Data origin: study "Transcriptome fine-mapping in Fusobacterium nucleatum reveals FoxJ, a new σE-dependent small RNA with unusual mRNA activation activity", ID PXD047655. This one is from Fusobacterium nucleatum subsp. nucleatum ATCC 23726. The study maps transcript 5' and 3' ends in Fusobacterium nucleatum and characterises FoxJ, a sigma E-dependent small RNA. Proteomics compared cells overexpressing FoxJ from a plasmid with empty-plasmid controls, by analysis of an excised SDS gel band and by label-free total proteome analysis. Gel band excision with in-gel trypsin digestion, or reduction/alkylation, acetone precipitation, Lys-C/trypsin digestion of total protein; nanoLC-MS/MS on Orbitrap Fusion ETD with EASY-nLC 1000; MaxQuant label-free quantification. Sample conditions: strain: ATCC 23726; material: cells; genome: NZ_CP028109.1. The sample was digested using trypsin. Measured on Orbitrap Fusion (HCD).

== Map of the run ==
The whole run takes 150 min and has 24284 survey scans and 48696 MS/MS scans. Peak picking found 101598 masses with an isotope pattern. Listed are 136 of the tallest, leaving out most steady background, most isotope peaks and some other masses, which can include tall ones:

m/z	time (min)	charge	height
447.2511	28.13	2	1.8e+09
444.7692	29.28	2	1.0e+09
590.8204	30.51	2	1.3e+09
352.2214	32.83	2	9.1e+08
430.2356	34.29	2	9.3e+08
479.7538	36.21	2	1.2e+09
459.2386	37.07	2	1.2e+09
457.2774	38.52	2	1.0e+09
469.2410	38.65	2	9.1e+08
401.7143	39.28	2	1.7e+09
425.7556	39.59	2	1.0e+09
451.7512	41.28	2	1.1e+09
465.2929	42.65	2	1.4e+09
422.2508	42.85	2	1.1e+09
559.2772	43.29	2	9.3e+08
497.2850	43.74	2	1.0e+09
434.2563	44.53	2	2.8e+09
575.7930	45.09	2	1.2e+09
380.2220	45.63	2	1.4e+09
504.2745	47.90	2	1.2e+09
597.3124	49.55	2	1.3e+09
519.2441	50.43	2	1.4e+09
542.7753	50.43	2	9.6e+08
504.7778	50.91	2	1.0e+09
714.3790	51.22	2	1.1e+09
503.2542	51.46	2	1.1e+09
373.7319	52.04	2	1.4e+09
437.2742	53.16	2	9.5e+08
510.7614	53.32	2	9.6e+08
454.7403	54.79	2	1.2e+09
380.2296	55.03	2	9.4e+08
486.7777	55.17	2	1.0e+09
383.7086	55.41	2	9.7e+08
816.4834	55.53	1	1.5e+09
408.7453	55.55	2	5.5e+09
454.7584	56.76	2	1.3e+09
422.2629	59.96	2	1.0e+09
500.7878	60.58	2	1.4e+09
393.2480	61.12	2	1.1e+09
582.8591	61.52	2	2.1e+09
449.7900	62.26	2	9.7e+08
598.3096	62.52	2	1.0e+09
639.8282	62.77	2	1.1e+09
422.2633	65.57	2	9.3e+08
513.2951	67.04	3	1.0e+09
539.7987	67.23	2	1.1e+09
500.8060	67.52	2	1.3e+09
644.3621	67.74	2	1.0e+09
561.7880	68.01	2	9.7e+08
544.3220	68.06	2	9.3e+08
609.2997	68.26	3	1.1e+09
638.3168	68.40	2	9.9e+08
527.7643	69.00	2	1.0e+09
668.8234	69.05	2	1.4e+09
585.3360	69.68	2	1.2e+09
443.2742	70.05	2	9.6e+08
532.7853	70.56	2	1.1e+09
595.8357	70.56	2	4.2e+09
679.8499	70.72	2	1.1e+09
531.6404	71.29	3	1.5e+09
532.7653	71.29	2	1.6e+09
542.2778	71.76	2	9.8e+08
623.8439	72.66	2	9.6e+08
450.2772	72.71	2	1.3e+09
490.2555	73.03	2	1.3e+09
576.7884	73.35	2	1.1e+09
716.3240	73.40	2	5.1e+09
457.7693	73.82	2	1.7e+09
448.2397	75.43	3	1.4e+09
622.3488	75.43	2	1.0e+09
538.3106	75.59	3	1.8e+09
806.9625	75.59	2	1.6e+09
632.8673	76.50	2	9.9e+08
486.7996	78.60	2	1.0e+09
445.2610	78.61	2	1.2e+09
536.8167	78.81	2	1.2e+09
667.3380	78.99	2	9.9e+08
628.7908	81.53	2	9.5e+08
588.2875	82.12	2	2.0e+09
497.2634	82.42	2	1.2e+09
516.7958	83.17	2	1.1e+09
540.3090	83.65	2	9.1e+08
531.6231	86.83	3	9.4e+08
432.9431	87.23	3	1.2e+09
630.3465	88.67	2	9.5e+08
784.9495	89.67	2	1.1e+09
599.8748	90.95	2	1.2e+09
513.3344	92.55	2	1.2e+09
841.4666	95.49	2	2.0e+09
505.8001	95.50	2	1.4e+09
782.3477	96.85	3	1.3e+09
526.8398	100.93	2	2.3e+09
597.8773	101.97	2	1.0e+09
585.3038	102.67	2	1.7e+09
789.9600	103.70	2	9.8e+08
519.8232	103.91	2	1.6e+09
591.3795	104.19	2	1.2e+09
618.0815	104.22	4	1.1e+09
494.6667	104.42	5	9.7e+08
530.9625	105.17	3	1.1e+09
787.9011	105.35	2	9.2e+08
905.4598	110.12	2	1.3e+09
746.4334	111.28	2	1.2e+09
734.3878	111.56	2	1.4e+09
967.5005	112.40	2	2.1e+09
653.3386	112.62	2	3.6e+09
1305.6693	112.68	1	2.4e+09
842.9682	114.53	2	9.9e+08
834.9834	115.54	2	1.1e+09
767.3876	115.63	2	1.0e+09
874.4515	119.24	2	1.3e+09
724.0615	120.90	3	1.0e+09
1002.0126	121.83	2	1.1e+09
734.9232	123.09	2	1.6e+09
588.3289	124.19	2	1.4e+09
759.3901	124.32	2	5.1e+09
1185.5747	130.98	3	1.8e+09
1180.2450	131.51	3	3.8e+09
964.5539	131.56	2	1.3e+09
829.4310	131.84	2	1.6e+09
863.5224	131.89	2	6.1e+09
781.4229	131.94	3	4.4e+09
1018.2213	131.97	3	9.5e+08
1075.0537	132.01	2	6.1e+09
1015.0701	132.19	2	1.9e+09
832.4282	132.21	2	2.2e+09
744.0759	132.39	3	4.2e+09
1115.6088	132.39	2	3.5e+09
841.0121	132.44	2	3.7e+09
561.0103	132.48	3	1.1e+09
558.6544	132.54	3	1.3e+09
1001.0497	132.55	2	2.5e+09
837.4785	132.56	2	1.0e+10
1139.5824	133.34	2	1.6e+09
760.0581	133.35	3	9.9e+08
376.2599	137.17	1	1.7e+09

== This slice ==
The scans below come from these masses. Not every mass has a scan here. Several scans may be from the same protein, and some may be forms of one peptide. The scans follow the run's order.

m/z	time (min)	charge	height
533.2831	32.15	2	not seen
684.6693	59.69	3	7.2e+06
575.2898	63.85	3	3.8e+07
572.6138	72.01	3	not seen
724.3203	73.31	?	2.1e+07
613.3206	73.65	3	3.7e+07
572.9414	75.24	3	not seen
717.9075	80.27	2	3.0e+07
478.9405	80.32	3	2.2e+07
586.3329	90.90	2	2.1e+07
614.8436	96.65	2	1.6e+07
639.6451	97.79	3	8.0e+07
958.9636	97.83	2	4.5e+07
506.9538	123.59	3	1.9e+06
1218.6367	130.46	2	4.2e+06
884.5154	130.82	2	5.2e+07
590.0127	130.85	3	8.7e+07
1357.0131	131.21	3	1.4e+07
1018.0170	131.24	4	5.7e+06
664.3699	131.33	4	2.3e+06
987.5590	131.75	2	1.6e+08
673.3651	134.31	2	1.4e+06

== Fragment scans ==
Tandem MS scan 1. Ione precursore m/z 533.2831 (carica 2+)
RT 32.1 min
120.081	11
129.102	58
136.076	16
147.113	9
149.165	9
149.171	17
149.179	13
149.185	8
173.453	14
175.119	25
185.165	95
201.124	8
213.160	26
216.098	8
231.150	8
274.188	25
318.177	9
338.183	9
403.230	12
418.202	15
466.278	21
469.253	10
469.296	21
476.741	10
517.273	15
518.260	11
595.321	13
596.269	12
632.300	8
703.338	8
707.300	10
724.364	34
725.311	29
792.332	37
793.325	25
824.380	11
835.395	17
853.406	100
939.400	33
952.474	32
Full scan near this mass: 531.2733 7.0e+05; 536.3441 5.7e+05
Proposed peptides:
1) IVEEEYRK [very high, 99%]
From: Ethanolamine utilization protein EutA (eutA, D5RF39)
Fragment annotation:
120.081	11 "?"
129.102	58 "y1-H2O+"
136.076	16 "Imm-Y"
147.113	9 "y1+"
149.165	9 "?"
149.171	17 "?"
149.179	13 "?"
149.185	8 "?"
173.453	14 "?"
175.119	25 "?"
185.165	95 "a2+"
201.124	8 "?"
213.160	26 "b2+"
216.098	8 "?"
231.150	8 "?"
274.188	25 "?"
318.177	9 "?"
338.183	9 "?"
403.230	12 "?"
418.202	15 "y6-H2O++"
466.278	21 "y3+"
469.253	10 "?"
469.296	21 "?"
476.741	10 "y7++"
517.273	15 "?"
518.260	11 "?"
595.321	13 "y4+"
596.269	12 "?"
632.300	8 "?"
703.338	8 "?"
707.300	10 "?"
724.364	34 "y5+"
725.311	29 "?"
792.332	37 "?"
793.325	25 "?"
824.380	11 "?"
835.395	17 "y6-H2O+"
853.406	100 "y6+"
939.400	33 "?"
952.474	32 "y7+"

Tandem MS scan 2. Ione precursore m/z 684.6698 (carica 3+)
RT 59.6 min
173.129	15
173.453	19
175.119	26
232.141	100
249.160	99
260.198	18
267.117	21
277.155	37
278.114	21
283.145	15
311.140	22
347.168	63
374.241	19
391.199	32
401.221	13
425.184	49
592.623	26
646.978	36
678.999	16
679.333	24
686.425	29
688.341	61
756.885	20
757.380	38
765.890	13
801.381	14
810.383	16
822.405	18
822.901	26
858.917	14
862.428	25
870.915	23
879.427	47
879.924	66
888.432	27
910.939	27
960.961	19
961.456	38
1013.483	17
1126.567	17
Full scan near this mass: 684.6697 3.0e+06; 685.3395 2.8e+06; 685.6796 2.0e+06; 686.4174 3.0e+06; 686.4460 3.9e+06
Proposed peptides:
1) LYNMSVEEREQLGRN[+0.9840]GR [high, 90%]
From: Glycosyltransferase, group 1 family protein (HMPREF0397_1952, D5RFG7)
Fragment annotation:
173.129	15 "?"
173.453	19 "?"
175.119	26 "y1+"
232.141	100 "y2+"
249.160	99 "a2+"
260.198	18 "?"
267.117	21 "?"
277.155	37 "b2+"
278.114	21 "YN internal"
283.145	15 "?"
311.140	22 "?"
347.168	63 "y3+"
374.241	19 "?"
391.199	32 "b3+"
401.221	13 "y7++"
425.184	49 "?"
592.623	26 "y15+++"
646.978	36 "y16+++"
678.999	16 "parent-NH3+++"
679.333	24 "parent-NH3+++ M+1"
686.425	29 "?"
688.341	61 "?"
756.885	20 "y13-H2O++"
757.380	38 "y13-NH3++"
765.890	13 "y13++"
801.381	14 "?"
810.383	16 "?"
822.405	18 "y14-H2O++"
822.901	26 "y14-NH3++"
858.917	14 "?"
862.428	25 "?"
870.915	23 "?"
879.427	47 "y15-H2O++"
879.924	66 "y15-NH3++"
888.432	27 "y15++"
910.939	27 "b15++"
960.961	19 "y16-H2O++"
961.456	38 "y16-NH3++"
1013.483	17 "?"
1126.567	17 "?"

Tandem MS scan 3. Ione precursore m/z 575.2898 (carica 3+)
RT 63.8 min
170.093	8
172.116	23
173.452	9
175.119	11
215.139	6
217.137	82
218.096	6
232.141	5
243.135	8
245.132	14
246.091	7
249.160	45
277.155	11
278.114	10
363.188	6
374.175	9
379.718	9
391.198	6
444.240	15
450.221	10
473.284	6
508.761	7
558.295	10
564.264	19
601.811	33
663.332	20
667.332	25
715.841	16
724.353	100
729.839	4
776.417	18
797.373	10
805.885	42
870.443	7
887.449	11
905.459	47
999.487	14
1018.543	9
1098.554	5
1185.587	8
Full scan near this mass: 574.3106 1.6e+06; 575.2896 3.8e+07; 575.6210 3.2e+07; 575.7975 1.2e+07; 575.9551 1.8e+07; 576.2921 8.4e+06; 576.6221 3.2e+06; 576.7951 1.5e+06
Compared with scan 2, the neutral mass is about 328.14 Da lighter. The peaks in common include scan 2's b2+, b3+, y1+ and y2+. Shifted by that mass, divided by the ion's charge: that scan's y13++ to 601.81 (y10++ here), y15++ to 724.35 (y12++ here).
Proposed peptides:
1) LYNMSVEEREQLGR [high, 90%]
From: Glycosyltransferase, group 1 family protein (HMPREF0397_1952, D5RFG7)
Fragment annotation:
170.093	8 "?"
172.116	23 "?"
173.452	9 "?"
175.119	11 "y1+"
215.139	6 "?"
217.137	82 "?"
218.096	6 "NM-CO internal"
232.141	5 "y2+"
243.135	8 "?"
245.132	14 "?"
246.091	7 "NM internal"
249.160	45 "a2+"
277.155	11 "b2+"
278.114	10 "YN internal"
363.188	6 "?"
374.175	9 "b3-NH3+"
379.718	9 "y6++"
391.198	6 "b3+"
444.240	15 "y7++"
450.221	10 "?"
473.284	6 "y4+"
508.761	7 "y8++"
558.295	10 "y9++"
564.264	19 "?"
601.811	33 "y10++"
663.332	20 "?"
667.332	25 "y11++"
715.841	16 "y12-NH3++"
724.353	100 "y12++"
729.839	4 "?"
776.417	18 "?"
797.373	10 "y13-NH3++"
805.885	42 "y13++"
870.443	7 "y7-NH3+"
887.449	11 "?"
905.459	47 "?"
999.487	14 "y8-NH3+"
1018.543	9 "?"
1098.554	5 "y9-NH3+"
1185.587	8 "y10-NH3+"

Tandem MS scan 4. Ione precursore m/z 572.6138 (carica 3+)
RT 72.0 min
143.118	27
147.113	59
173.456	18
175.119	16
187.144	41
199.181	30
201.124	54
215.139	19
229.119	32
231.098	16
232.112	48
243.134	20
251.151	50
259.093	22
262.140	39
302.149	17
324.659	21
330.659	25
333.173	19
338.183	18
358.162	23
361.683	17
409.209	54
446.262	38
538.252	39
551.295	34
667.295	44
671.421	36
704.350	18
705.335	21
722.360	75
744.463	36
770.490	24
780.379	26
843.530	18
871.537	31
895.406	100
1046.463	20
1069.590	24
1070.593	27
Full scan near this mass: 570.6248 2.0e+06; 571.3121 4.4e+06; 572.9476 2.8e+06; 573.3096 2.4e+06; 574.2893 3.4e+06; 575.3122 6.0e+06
Proposed peptides:
1) LHSVNNGVDLEEFDK [very high, 99%]
From: Glycosyltransferase, group 1 family protein (HMPREF0397_1952, D5RFG7)
Fragment annotation:
143.118	27 "?"
147.113	59 "y1+"
173.456	18 "?"
175.119	16 "?"
187.144	41 "?"
199.181	30 "?"
201.124	54 "DL-CO internal"
215.139	19 "LE-CO internal"
229.119	32 "DL internal"
231.098	16 "EE-CO internal"
232.112	48 "?"
243.134	20 "LE internal"
251.151	50 "b2+"
259.093	22 "EE internal"
262.140	39 "y2+"
302.149	17 "?"
324.659	21 "b6-NH3++"
330.659	25 "?"
333.173	19 "b6++"
338.183	18 "b3+"
358.162	23 "DLE internal"
361.683	17 "b7++"
409.209	54 "y3+"
446.262	38 "?"
538.252	39 "y4+"
551.295	34 "b5+"
667.295	44 "y5+"
671.421	36 "?"
704.350	18 "b7-H2O+"
705.335	21 "b7-NH3+"
722.360	75 "b7+"
744.463	36 "?"
770.490	24 "?"
780.379	26 "y6+"
843.530	18 "?"
871.537	31 "?"
895.406	100 "y7+"
1046.463	20 "?"
1069.590	24 "?"
1070.593	27 "?"

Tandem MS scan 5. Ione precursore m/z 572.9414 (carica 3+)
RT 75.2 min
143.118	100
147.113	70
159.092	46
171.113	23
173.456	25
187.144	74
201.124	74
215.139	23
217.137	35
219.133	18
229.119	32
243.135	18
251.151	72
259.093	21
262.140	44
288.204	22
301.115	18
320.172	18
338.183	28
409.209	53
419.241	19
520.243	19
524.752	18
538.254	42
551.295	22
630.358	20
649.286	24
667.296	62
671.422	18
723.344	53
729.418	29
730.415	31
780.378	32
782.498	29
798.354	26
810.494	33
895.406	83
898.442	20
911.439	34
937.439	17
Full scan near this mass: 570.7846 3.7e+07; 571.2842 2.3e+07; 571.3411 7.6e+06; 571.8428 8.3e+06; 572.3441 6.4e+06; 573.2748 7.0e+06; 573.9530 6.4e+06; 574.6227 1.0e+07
Against scan 4, this peptide measures about 0.98 Da heavier. Recurring here: scan 4's b5+, y1+, y2+, y3+, y4+, y5+, y6+ and y7+. Shifted by that mass: that scan's b7+ to 723.34.
Proposed peptides:
1) LHSVNN[+0.9840]GVDLEEFDK [high, 95%]
From: Glycosyltransferase, group 1 family protein (HMPREF0397_1952, D5RFG7)
Fragment annotation:
143.118	100 "?"
147.113	70 "y1+"
159.092	46 "?"
171.113	23 "?"
173.456	25 "?"
187.144	74 "?"
201.124	74 "DL-CO internal"
215.139	23 "LE-CO internal"
217.137	35 "?"
219.133	18 "?"
229.119	32 "DL internal"
243.135	18 "LE internal"
251.151	72 "b2+"
259.093	21 "EE internal"
262.140	44 "y2+"
288.204	22 "?"
301.115	18 "?"
320.172	18 "b3-H2O+"
338.183	28 "b3+"
409.209	53 "y3+"
419.241	19 "b4-H2O+"
520.243	19 "y4-H2O+"
524.752	18 "?"
538.254	42 "y4+"
551.295	22 "b5+"
630.358	20 "?"
649.286	24 "?"
667.296	62 "y5+"
671.422	18 "?"
723.344	53 "b7+"
729.418	29 "?"
730.415	31 "?"
780.378	32 "y6+"
782.498	29 "?"
798.354	26 "?"
810.494	33 "?"
895.406	83 "y7+"
898.442	20 "?"
911.439	34 "?"
937.439	17 "b9+"

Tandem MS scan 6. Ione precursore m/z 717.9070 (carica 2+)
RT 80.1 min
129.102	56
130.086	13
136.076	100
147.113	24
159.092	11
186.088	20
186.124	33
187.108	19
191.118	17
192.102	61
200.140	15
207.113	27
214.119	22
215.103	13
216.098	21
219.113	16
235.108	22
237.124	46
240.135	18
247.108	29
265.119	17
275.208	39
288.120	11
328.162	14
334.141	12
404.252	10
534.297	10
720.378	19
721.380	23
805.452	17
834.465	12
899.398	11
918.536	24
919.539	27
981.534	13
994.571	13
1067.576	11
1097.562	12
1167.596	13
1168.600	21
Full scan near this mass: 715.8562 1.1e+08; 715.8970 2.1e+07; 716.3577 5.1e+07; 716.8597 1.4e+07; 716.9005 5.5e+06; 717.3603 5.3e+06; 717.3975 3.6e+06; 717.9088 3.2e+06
Proposed peptides:
1) NVNINGVDVHILK [high, 90%]
From: Glycosyltransferase, group 1 family protein (HMPREF0397_1952, D5RFG7)
Fragment annotation:
129.102	56 "y1-H2O+"
130.086	13 "y1-NH3+"
136.076	100 "?"
147.113	24 "y1+"
159.092	11 "?"
186.088	20 "?"
186.124	33 "a2+"
187.108	19 "?"
191.118	17 "?"
192.102	61 "?"
200.140	15 "?"
207.113	27 "?"
214.119	22 "b2+"
215.103	13 "?"
216.098	21 "?"
219.113	16 "?"
235.108	22 "?"
237.124	46 "?"
240.135	18 "?"
247.108	29 "?"
265.119	17 "?"
275.208	39 "?"
288.120	11 "?"
328.162	14 "b3+"
334.141	12 "?"
404.252	10 "?"
534.297	10 "?"
720.378	19 "?"
721.380	23 "?"
805.452	17 "?"
834.465	12 "?"
899.398	11 "?"
918.536	24 "?"
919.539	27 "?"
981.534	13 "?"
994.571	13 "y9+"
1067.576	11 "?"
1097.562	12 "?"
1167.596	13 "?"
1168.600	21 "?"

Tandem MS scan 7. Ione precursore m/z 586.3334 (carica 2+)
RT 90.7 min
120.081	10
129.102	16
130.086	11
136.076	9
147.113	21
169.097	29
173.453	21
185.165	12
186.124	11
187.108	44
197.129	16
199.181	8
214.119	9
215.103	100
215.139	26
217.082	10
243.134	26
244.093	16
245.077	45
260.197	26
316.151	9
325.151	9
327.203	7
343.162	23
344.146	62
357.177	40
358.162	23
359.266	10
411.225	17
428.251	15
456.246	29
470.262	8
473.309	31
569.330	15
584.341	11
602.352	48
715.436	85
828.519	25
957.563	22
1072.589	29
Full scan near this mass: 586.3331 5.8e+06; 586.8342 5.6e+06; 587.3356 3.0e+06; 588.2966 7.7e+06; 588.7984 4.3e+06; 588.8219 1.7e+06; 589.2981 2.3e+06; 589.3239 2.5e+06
Proposed peptides:
1) VDEIIENVLK [very high, 99%]
From: Glycosyltransferase, group 1 family protein (HMPREF0397_1952, D5RFG7)
Fragment annotation:
120.081	10 "?"
129.102	16 "y1-H2O+"
130.086	11 "y1-NH3+"
136.076	9 "?"
147.113	21 "y1+"
169.097	29 "?"
173.453	21 "?"
185.165	12 "?"
186.124	11 "NV-CO internal"
187.108	44 "a2+"
197.129	16 "?"
199.181	8 "?"
214.119	9 "NV internal"
215.103	100 "b2+"
215.139	26 "EI-CO internal"
217.082	10 "DE-CO internal"
243.134	26 "EI internal"
244.093	16 "EN internal"
245.077	45 "DE internal"
260.197	26 "y2+"
316.151	9 "a3+"
325.151	9 "ENV-H2O internal"
327.203	7 "NVL internal"
343.162	23 "ENV internal"
344.146	62 "b3+"
357.177	40 "IEN internal"
358.162	23 "DEI internal"
359.266	10 "y3+"
411.225	17 "?"
428.251	15 "?"
456.246	29 "IENV internal"
470.262	8 "IIEN internal"
473.309	31 "y4+"
569.330	15 "?"
584.341	11 "y5-H2O+"
602.352	48 "y5+"
715.436	85 "y6+"
828.519	25 "y7+"
957.563	22 "y8+"
1072.589	29 "y9+"

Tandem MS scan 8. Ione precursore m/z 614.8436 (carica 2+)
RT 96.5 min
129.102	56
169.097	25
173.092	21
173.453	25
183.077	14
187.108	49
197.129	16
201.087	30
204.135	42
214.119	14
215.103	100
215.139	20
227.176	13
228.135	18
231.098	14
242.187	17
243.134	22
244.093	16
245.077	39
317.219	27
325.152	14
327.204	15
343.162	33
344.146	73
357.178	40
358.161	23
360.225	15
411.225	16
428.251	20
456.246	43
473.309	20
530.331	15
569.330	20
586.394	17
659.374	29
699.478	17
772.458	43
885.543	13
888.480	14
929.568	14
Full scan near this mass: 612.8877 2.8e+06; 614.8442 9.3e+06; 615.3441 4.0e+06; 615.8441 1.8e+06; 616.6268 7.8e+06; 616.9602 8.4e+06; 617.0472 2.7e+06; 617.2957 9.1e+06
Relative to scan 7, this peptide measures about 57.02 Da heavier. Shared peaks include scan 7's b2+ and b3+. Shifted by that mass: that scan's y1+ to 204.14 (y2+ here), y2+ to 317.22 (y3+ here), y4+ to 530.33 (y5+ here), y5+ to 659.37 (y6+ here), y6+ to 772.46 (y7+ here).
Proposed peptides:
1) VDEIIENVLKG [very high, 99%]
From: Glycosyltransferase, group 1 family protein (HMPREF0397_1952, D5RFG7)
Fragment annotation:
129.102	56 "?"
169.097	25 "?"
173.092	21 "?"
173.453	25 "?"
183.077	14 "?"
187.108	49 "a2+"
197.129	16 "?"
201.087	30 "?"
204.135	42 "y2+"
214.119	14 "?"
215.103	100 "b2+"
215.139	20 "?"
227.176	13 "?"
228.135	18 "?"
231.098	14 "?"
242.187	17 "?"
243.134	22 "?"
244.093	16 "?"
245.077	39 "?"
317.219	27 "y3+"
325.152	14 "ENV-H2O internal"
327.204	15 "NVL internal"
343.162	33 "ENV internal"
344.146	73 "b3+"
357.178	40 "IEN internal"
358.161	23 "DEI internal"
360.225	15 "?"
411.225	16 "?"
428.251	20 "?"
456.246	43 "IENV internal"
473.309	20 "?"
530.331	15 "y5+"
569.330	20 "?"
586.394	17 "?"
659.374	29 "y6+"
699.478	17 "?"
772.458	43 "y7+"
885.543	13 "y8+"
888.480	14 "?"
929.568	14 "?"

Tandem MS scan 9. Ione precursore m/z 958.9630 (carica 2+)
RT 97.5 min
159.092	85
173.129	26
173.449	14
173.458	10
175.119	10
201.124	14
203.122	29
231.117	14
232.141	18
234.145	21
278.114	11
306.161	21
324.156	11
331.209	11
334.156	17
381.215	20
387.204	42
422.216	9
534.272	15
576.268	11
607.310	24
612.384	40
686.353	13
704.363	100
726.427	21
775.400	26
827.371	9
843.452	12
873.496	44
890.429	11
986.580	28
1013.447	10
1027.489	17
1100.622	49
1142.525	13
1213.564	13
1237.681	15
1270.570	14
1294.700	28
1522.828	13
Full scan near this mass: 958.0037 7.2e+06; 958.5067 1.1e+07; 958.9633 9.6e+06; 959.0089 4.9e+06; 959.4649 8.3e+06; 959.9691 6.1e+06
Proposed peptides:
1) SIWFINEHDAPPEFSK [very high, 99%]
From: Glycosyltransferase, group 1 family protein (HMPREF0397_1952, D5RFG7)
Fragment annotation:
159.092	85 "Imm-W"
173.129	26 "a2+"
173.449	14 "?"
173.458	10 "?"
175.119	10 "?"
201.124	14 "b2+"
203.122	29 "?"
231.117	14 "?"
232.141	18 "?"
234.145	21 "y2+"
278.114	11 "?"
306.161	21 "WF-CO internal"
324.156	11 "PPE internal"
331.209	11 "?"
334.156	17 "WF internal"
381.215	20 "y3+"
387.204	42 "b3+"
422.216	9 "?"
534.272	15 "b4+"
576.268	11 "?"
607.310	24 "y5+"
612.384	40 "?"
686.353	13 "y6-H2O+"
704.363	100 "y6+"
726.427	21 "?"
775.400	26 "y7+"
827.371	9 "?"
843.452	12 "?"
873.496	44 "?"
890.429	11 "?"
986.580	28 "?"
1013.447	10 "?"
1027.489	17 "?"
1100.622	49 "?"
1142.525	13 "b9+"
1213.564	13 "b10+"
1237.681	15 "?"
1270.570	14 "y11+"
1294.700	28 "?"
1522.828	13 "?"
Looks chimeric with: MVYGGLGHNIFNPALVGR, charge 2, m/z 958.00; its peaks: y1+ (175.12); b2+ (231.12); y2+ (232.14); y3+ (331.21); y6+ (612.38); y7+ (726.43); y8+ (873.50); y9+ (986.58); y10+ (1100.62); y11+ (1237.68); y12+ (1294.70)

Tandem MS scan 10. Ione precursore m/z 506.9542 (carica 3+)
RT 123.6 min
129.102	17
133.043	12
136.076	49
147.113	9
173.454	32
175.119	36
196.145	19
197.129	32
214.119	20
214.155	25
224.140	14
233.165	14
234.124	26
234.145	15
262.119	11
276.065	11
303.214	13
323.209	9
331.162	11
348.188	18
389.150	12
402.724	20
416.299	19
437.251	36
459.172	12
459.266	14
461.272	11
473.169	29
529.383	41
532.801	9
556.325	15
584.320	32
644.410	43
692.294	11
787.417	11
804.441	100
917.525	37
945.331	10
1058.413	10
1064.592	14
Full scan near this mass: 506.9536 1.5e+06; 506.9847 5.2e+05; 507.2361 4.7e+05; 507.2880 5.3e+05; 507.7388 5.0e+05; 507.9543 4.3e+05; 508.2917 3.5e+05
Proposed peptides:
1) QLVNFLC[+57.0215]DLLKR [very high, 99%]
From: Glycoprotein (HMPREF0397_0485, D5RBA0)
Fragment annotation:
129.102	17 "?"
133.043	12 "Imm-C(cam)"
136.076	49 "?"
147.113	9 "?"
173.454	32 "?"
175.119	36 "y1+"
196.145	19 "?"
197.129	32 "?"
214.119	20 "VN internal"
214.155	25 "a2+"
224.140	14 "b2-H2O+"
233.165	14 "?"
234.124	26 "NF-CO internal"
234.145	15 "?"
262.119	11 "NF internal"
276.065	11 "C[+57.0215]D internal"
303.214	13 "y2+"
323.209	9 "b3-H2O+"
331.162	11 "?"
348.188	18 "?"
389.150	12 "LC[+57.0215]D internal"
402.724	20 "y6++"
416.299	19 "y3+"
437.251	36 "b4-H2O+"
459.172	12 "?"
459.266	14 "y7++"
461.272	11 "?"
473.169	29 "?"
529.383	41 "y4+"
532.801	9 "y8++"
556.325	15 "?"
584.320	32 "b5-H2O+"
644.410	43 "y5+"
692.294	11 "?"
787.417	11 "y6-NH3+"
804.441	100 "y6+"
917.525	37 "y7+"
945.331	10 "?"
1058.413	10 "?"
1064.592	14 "y8+"

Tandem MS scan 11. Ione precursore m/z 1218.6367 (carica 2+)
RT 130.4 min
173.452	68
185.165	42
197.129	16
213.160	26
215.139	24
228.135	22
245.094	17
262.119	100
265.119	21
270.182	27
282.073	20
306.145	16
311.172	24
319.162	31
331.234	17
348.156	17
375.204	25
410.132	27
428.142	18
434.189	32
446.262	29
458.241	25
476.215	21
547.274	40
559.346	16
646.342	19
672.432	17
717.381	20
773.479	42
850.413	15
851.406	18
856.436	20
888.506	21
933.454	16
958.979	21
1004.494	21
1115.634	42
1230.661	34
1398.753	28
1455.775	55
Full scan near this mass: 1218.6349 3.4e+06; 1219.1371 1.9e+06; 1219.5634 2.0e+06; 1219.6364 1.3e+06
Proposed peptides:
1) FNITYTGAIGPAN[+0.9840]NLDTLLDLAK [high, 95%]
From: Glycosyltransferase, group 1 family protein (HMPREF0397_1952, D5RFG7)
Fragment annotation:
173.452	68 "?"
185.165	42 "?"
197.129	16 "IT-H2O internal"
213.160	26 "?"
215.139	24 "IT internal"
228.135	22 "NI internal"
245.094	17 "b2-NH3+"
262.119	100 "b2+"
265.119	21 "TY internal"
270.182	27 "?"
282.073	20 "?"
306.145	16 "?"
311.172	24 "?"
319.162	31 "?"
331.234	17 "y3+"
348.156	17 "?"
375.204	25 "b3+"
410.132	27 "?"
428.142	18 "?"
434.189	32 "?"
446.262	29 "y4+"
458.241	25 "b4-H2O+"
476.215	21 "?"
547.274	40 "?"
559.346	16 "y5+"
646.342	19 "?"
672.432	17 "y6+"
717.381	20 "?"
773.479	42 "y7+"
850.413	15 "b8-H2O+"
851.406	18 "?"
856.436	20 "?"
888.506	21 "y8+"
933.454	16 "?"
958.979	21 "?"
1004.494	21 "?"
1115.634	42 "y10+"
1230.661	34 "y11+"
1398.753	28 "y13+"
1455.775	55 "y14+"

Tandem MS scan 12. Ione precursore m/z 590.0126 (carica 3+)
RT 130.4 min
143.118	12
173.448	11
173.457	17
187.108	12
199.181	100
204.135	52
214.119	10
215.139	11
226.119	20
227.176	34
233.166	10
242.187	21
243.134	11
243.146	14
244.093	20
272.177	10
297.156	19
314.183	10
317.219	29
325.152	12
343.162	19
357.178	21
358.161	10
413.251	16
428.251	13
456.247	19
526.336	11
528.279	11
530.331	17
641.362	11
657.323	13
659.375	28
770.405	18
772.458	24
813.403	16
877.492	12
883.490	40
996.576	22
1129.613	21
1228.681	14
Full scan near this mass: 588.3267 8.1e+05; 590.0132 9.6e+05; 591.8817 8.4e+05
Against scan 8, this peptide measures about 539.34 Da heavier. Recurring here: that scan's y2+, y3+, y5+, y6+ and y7+. Moved by the same mass: that scan's b3+ to 883.49 (b8+ here).
Proposed peptides:
1) ILANKVDEIIENVLKG [very high, 99%]
From: Glycosyltransferase, group 1 family protein (HMPREF0397_1952, D5RFG7)
Fragment annotation:
143.118	12 "?"
173.448	11 "?"
173.457	17 "?"
187.108	12 "y2-NH3+"
199.181	100 "a2+"
204.135	52 "y2+"
214.119	10 "NV internal"
215.139	11 "EI-CO internal"
226.119	20 "?"
227.176	34 "b2+"
233.166	10 "?"
242.187	21 "LK internal"
243.134	11 "EI internal"
243.146	14 "NK internal"
244.093	20 "EN internal"
272.177	10 "?"
297.156	19 "?"
314.183	10 "ANK internal"
317.219	29 "y3+"
325.152	12 "ENV-H2O internal"
343.162	19 "ENV internal"
357.178	21 "IEN internal"
358.161	10 "DEI internal"
413.251	16 "ANKV internal"
428.251	13 "?"
456.247	19 "IENV internal"
526.336	11 "?"
528.279	11 "?"
530.331	17 "y5+"
641.362	11 "y6-H2O+"
657.323	13 "?"
659.375	28 "y6+"
770.405	18 "?"
772.458	24 "y7+"
813.403	16 "?"
877.492	12 "?"
883.490	40 "b8+"
996.576	22 "b9+"
1129.613	21 "y10+"
1228.681	14 "y11+"

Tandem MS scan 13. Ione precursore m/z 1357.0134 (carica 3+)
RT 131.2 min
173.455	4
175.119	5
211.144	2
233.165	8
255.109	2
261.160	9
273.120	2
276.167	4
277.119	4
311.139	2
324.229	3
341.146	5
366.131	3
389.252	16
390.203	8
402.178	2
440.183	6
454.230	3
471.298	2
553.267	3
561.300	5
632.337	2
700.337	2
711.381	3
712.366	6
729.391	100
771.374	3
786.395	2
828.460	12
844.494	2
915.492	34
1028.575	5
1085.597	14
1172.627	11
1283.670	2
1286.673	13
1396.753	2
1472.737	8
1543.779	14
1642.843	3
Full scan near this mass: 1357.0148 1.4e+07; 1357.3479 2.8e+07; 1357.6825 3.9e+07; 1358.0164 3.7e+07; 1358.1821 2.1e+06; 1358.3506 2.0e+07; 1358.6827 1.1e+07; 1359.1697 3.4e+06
Proposed peptides:
1) LFEYFASSKPILFFGNTVSDYVADANSGISVPAGDITR [very high, 99%]
From: Glycosyltransferase, group 1 family protein (HMPREF0397_1952, D5RFG7)
Fragment annotation:
173.455	4 "?"
175.119	5 "y1+"
211.144	2 "PI internal"
233.165	8 "a2+"
255.109	2 "GNT-H2O internal"
261.160	9 "b2+"
273.120	2 "GNT internal"
276.167	4 "y2+"
277.119	4 "FE internal"
311.139	2 "YF internal"
324.229	3 "PIL internal"
341.146	5 "PAGD internal"
366.131	3 "SDY internal"
389.252	16 "y3+"
390.203	8 "b3+"
402.178	2 "?"
440.183	6 "FEY internal"
454.230	3 "PAGDI internal"
471.298	2 "PILF internal"
553.267	3 "b4+"
561.300	5 "y5+"
632.337	2 "y6+"
700.337	2 "b5+"
711.381	3 "y7-H2O+"
712.366	6 "y7-NH3+"
729.391	100 "y7+"
771.374	3 "b6+"
786.395	2 "?"
828.460	12 "y8+"
844.494	2 "?"
915.492	34 "y9+"
1028.575	5 "y10+"
1085.597	14 "y11+"
1172.627	11 "y12+"
1283.670	2 "b11+"
1286.673	13 "y13+"
1396.753	2 "b12+"
1472.737	8 "y15+"
1543.779	14 "y16+"
1642.843	3 "y17+"

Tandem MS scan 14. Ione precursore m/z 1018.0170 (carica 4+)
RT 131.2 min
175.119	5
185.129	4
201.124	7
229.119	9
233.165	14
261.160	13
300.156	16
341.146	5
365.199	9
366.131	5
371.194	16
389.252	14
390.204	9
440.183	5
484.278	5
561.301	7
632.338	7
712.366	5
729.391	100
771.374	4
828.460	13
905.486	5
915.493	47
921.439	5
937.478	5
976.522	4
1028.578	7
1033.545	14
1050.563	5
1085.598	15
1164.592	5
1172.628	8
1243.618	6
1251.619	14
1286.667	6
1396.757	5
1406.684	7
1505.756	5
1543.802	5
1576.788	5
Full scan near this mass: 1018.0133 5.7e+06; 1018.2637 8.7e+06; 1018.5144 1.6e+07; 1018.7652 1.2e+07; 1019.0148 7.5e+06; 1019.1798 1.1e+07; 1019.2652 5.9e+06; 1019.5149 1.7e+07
The same neutral mass as scan 13, at another charge and at about the same time. Shared peaks include scan 13's y6+, y7+, y8+, y9+, y10+, y11+, y12+ and y13+.
Proposed peptides:
1) LFEYFASSKPILFFGNTVSDYVADANSGISVPAGDITR [high, 90%]
From: Glycosyltransferase, group 1 family protein (HMPREF0397_1952, D5RFG7)
Fragment annotation:
175.119	5 "y1+"
185.129	4 "?"
201.124	7 "TV internal"
229.119	9 "DI internal"
233.165	14 "a2+"
261.160	13 "b2+"
300.156	16 "?"
341.146	5 "PAGD internal"
365.199	9 "y7++"
366.131	5 "SDY internal"
371.194	16 "?"
389.252	14 "y3+"
390.204	9 "b3+"
440.183	5 "FEY internal"
484.278	5 "?"
561.301	7 "y5+"
632.338	7 "y6+"
712.366	5 "y7-NH3+"
729.391	100 "y7+"
771.374	4 "b6+"
828.460	13 "y8+"
905.486	5 "?"
915.493	47 "y9+"
921.439	5 "?"
937.478	5 "?"
976.522	4 "?"
1028.578	7 "y10+"
1033.545	14 "?"
1050.563	5 "?"
1085.598	15 "y11+"
1164.592	5 "?"
1172.628	8 "y12+"
1243.618	6 "?"
1251.619	14 "?"
1286.667	6 "y13+"
1396.757	5 "b12+"
1406.684	7 "?"
1505.756	5 "?"
1543.802	5 "?"
1576.788	5 "?"

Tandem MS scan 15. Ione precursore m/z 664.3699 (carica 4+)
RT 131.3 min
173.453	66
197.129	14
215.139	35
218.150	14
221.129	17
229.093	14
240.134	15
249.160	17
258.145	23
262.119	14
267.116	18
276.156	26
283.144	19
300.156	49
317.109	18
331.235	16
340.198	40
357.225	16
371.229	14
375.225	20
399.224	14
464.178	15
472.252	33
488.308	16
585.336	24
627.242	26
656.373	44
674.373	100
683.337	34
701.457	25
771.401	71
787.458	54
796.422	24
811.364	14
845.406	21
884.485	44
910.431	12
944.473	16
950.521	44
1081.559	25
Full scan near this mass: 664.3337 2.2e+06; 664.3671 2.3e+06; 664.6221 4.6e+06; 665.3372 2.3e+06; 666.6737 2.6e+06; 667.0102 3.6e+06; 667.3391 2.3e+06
Proposed peptides:
1) NDKPDLIYASSPHLFAALGSLILAK [low, 60%]
From: Glycosyltransferase, group 1 family protein (HMPREF0397_1952, D5RFG7), if the peptide is right
Fragment annotation:
173.453	66 "?"
197.129	14 "?"
215.139	35 "?"
218.150	14 "y2+"
221.129	17 "?"
229.093	14 "?"
240.134	15 "?"
249.160	17 "?"
258.145	23 "?"
262.119	14 "?"
267.116	18 "?"
276.156	26 "?"
283.144	19 "?"
300.156	49 "?"
317.109	18 "?"
331.235	16 "y3+"
340.198	40 "?"
357.225	16 "?"
371.229	14 "?"
375.225	20 "?"
399.224	14 "?"
464.178	15 "?"
472.252	33 "?"
488.308	16 "?"
585.336	24 "?"
627.242	26 "?"
656.373	44 "?"
674.373	100 "?"
683.337	34 "b6+"
701.457	25 "y7+"
771.401	71 "?"
787.458	54 "?"
796.422	24 "b7+"
811.364	14 "?"
845.406	21 "?"
884.485	44 "?"
910.431	12 "?"
944.473	16 "?"
950.521	44 "?"
1081.559	25 "?"

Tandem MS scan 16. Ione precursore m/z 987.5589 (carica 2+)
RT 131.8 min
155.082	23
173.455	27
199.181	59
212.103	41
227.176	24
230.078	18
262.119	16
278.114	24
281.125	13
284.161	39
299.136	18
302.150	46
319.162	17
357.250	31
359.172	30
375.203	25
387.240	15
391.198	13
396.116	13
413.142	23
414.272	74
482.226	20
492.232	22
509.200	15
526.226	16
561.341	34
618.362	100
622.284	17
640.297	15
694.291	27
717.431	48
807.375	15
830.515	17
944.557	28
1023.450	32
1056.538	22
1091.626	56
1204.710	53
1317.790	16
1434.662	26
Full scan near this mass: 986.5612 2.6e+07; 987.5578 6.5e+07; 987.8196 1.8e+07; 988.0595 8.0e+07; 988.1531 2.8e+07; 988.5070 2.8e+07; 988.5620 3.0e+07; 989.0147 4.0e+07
Proposed peptides:
1) LIDNNSIIFNIVGFGPLK [very high, 99%]
From: Glycosyltransferase, group 1 family protein (HMPREF0397_1952, D5RFG7)
Fragment annotation:
155.082	23 "GP internal"
173.455	27 "?"
199.181	59 "a2+"
212.103	41 "?"
227.176	24 "b2+"
230.078	18 "DN internal"
262.119	16 "FN internal"
278.114	24 "?"
281.125	13 "?"
284.161	39 "?"
299.136	18 "?"
302.150	46 "FGP internal"
319.162	17 "?"
357.250	31 "y3+"
359.172	30 "GFGP internal"
375.203	25 "IFN internal"
387.240	15 "?"
391.198	13 "?"
396.116	13 "?"
413.142	23 "?"
414.272	74 "y4+"
482.226	20 "?"
492.232	22 "?"
509.200	15 "?"
526.226	16 "?"
561.341	34 "y5+"
618.362	100 "y6+"
622.284	17 "?"
640.297	15 "b6-NH3+"
694.291	27 "?"
717.431	48 "y7+"
807.375	15 "?"
830.515	17 "y8+"
944.557	28 "y9+"
1023.450	32 "?"
1056.538	22 "?"
1091.626	56 "y10+"
1204.710	53 "y11+"
1317.790	16 "y12+"
1434.662	26 "?"

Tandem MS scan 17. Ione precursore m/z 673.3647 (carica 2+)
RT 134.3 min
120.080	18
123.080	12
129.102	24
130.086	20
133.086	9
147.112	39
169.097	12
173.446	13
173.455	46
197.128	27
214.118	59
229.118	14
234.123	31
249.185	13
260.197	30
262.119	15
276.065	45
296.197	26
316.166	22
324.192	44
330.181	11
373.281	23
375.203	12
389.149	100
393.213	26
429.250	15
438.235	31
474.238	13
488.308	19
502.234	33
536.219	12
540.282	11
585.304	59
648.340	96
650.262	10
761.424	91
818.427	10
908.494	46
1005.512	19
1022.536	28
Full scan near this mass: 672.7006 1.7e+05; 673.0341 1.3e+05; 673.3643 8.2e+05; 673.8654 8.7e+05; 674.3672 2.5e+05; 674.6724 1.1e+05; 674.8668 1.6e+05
Proposed peptides:
1) [-17.0265]-QLVNFLC[+57.0215]DLLK [very high, 99%]
From: Glycoprotein (HMPREF0397_0485, D5RBA0)
Fragment annotation:
120.080	18 "Imm-F"
123.080	12 "?"
129.102	24 "y1-H2O+"
130.086	20 "y1-NH3+"
133.086	9 "?"
147.112	39 "y1+"
169.097	12 "?"
173.446	13 "?"
173.455	46 "?"
197.128	27 "a2+"
214.118	59 "VN internal"
229.118	14 "DL internal"
234.123	31 "NF-CO internal"
249.185	13 "?"
260.197	30 "y2+"
262.119	15 "NF internal"
276.065	45 "C[+57.0215]D internal"
296.197	26 "a3+"
316.166	22 "?"
324.192	44 "b3+"
330.181	11 "?"
373.281	23 "y3+"
375.203	12 "NFL internal"
389.149	100 "LC[+57.0215]D internal"
393.213	26 "?"
429.250	15 "?"
438.235	31 "b4+"
474.238	13 "?"
488.308	19 "y4+"
502.234	33 "LC[+57.0215]DL internal"
536.219	12 "FLC[+57.0215]D internal"
540.282	11 "?"
585.304	59 "b5+"
648.340	96 "y5+"
650.262	10 "?"
761.424	91 "y6+"
818.427	10 "?"
908.494	46 "y7+"
1005.512	19 "y8-NH3+"
1022.536	28 "y8+"

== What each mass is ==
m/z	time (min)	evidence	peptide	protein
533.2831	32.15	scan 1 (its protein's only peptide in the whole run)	IVEEEYRK	eutA (rests on one peptide)
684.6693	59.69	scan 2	LYNMSVEEREQLGRN[+0.9840]GR	Glycosyltransferase, group 1 family protein (D5RFG7)
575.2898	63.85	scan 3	LYNMSVEEREQLGR	Glycosyltransferase, group 1 family protein (D5RFG7)
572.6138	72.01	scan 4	LHSVNNGVDLEEFDK	Glycosyltransferase, group 1 family protein (D5RFG7)
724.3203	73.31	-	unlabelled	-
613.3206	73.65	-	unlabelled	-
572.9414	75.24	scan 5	LHSVNN[+0.9840]GVDLEEFDK	Glycosyltransferase, group 1 family protein (D5RFG7)
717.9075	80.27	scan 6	NVNINGVDVHILK	Glycosyltransferase, group 1 family protein (D5RFG7)
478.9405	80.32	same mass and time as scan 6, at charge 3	NVNINGVDVHILK	Glycosyltransferase, group 1 family protein (D5RFG7)
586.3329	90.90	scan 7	VDEIIENVLK	Glycosyltransferase, group 1 family protein (D5RFG7)
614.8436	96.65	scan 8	VDEIIENVLKG	Glycosyltransferase, group 1 family protein (D5RFG7)
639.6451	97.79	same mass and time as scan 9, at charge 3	SIWFINEHDAPPEFSK	Glycosyltransferase, group 1 family protein (D5RFG7)
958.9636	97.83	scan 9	SIWFINEHDAPPEFSK	Glycosyltransferase, group 1 family protein (D5RFG7)
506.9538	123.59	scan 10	QLVNFLC[+57.0215]DLLKR	Glycoprotein (D5RBA0)
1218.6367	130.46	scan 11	FNITYTGAIGPAN[+0.9840]NLDTLLDLAK	Glycosyltransferase, group 1 family protein (D5RFG7)
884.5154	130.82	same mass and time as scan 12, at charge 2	ILANKVDEIIENVLKG	Glycosyltransferase, group 1 family protein (D5RFG7)
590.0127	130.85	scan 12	ILANKVDEIIENVLKG	Glycosyltransferase, group 1 family protein (D5RFG7)
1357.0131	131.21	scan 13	LFEYFASSKPILFFGNTVSDYVADANSGISVPAGDITR	Glycosyltransferase, group 1 family protein (D5RFG7)
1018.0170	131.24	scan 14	LFEYFASSKPILFFGNTVSDYVADANSGISVPAGDITR	Glycosyltransferase, group 1 family protein (D5RFG7)
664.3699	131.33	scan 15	NDKPDLIYASSPHLFAALGSLILAK (uncertain)	Glycosyltransferase, group 1 family protein (D5RFG7), if the peptide is right
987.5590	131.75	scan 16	LIDNNSIIFNIVGFGPLK	Glycosyltransferase, group 1 family protein (D5RFG7)
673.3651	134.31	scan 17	[-17.0265]-QLVNFLC[+57.0215]DLLK	Glycoprotein (D5RBA0)

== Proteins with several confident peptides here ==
- Scans 2, 3, 4, 5, 6, 7, 8, 9, 11, 12, 13, 14 and 16: 11 peptides of Glycosyltransferase, group 1 family protein (HMPREF0397_1952, D5RFG7). These scans cover residues 3-18, 61-73, 194-208, 221-261, 316-353, 361-377 and 388-403 of its 403 residues. Scan 15 may belong here too.
- Scans 10 and 17: 2 peptides of Glycoprotein (HMPREF0397_0485, D5RBA0). These scans cover residues 61-72 of its 309 residues.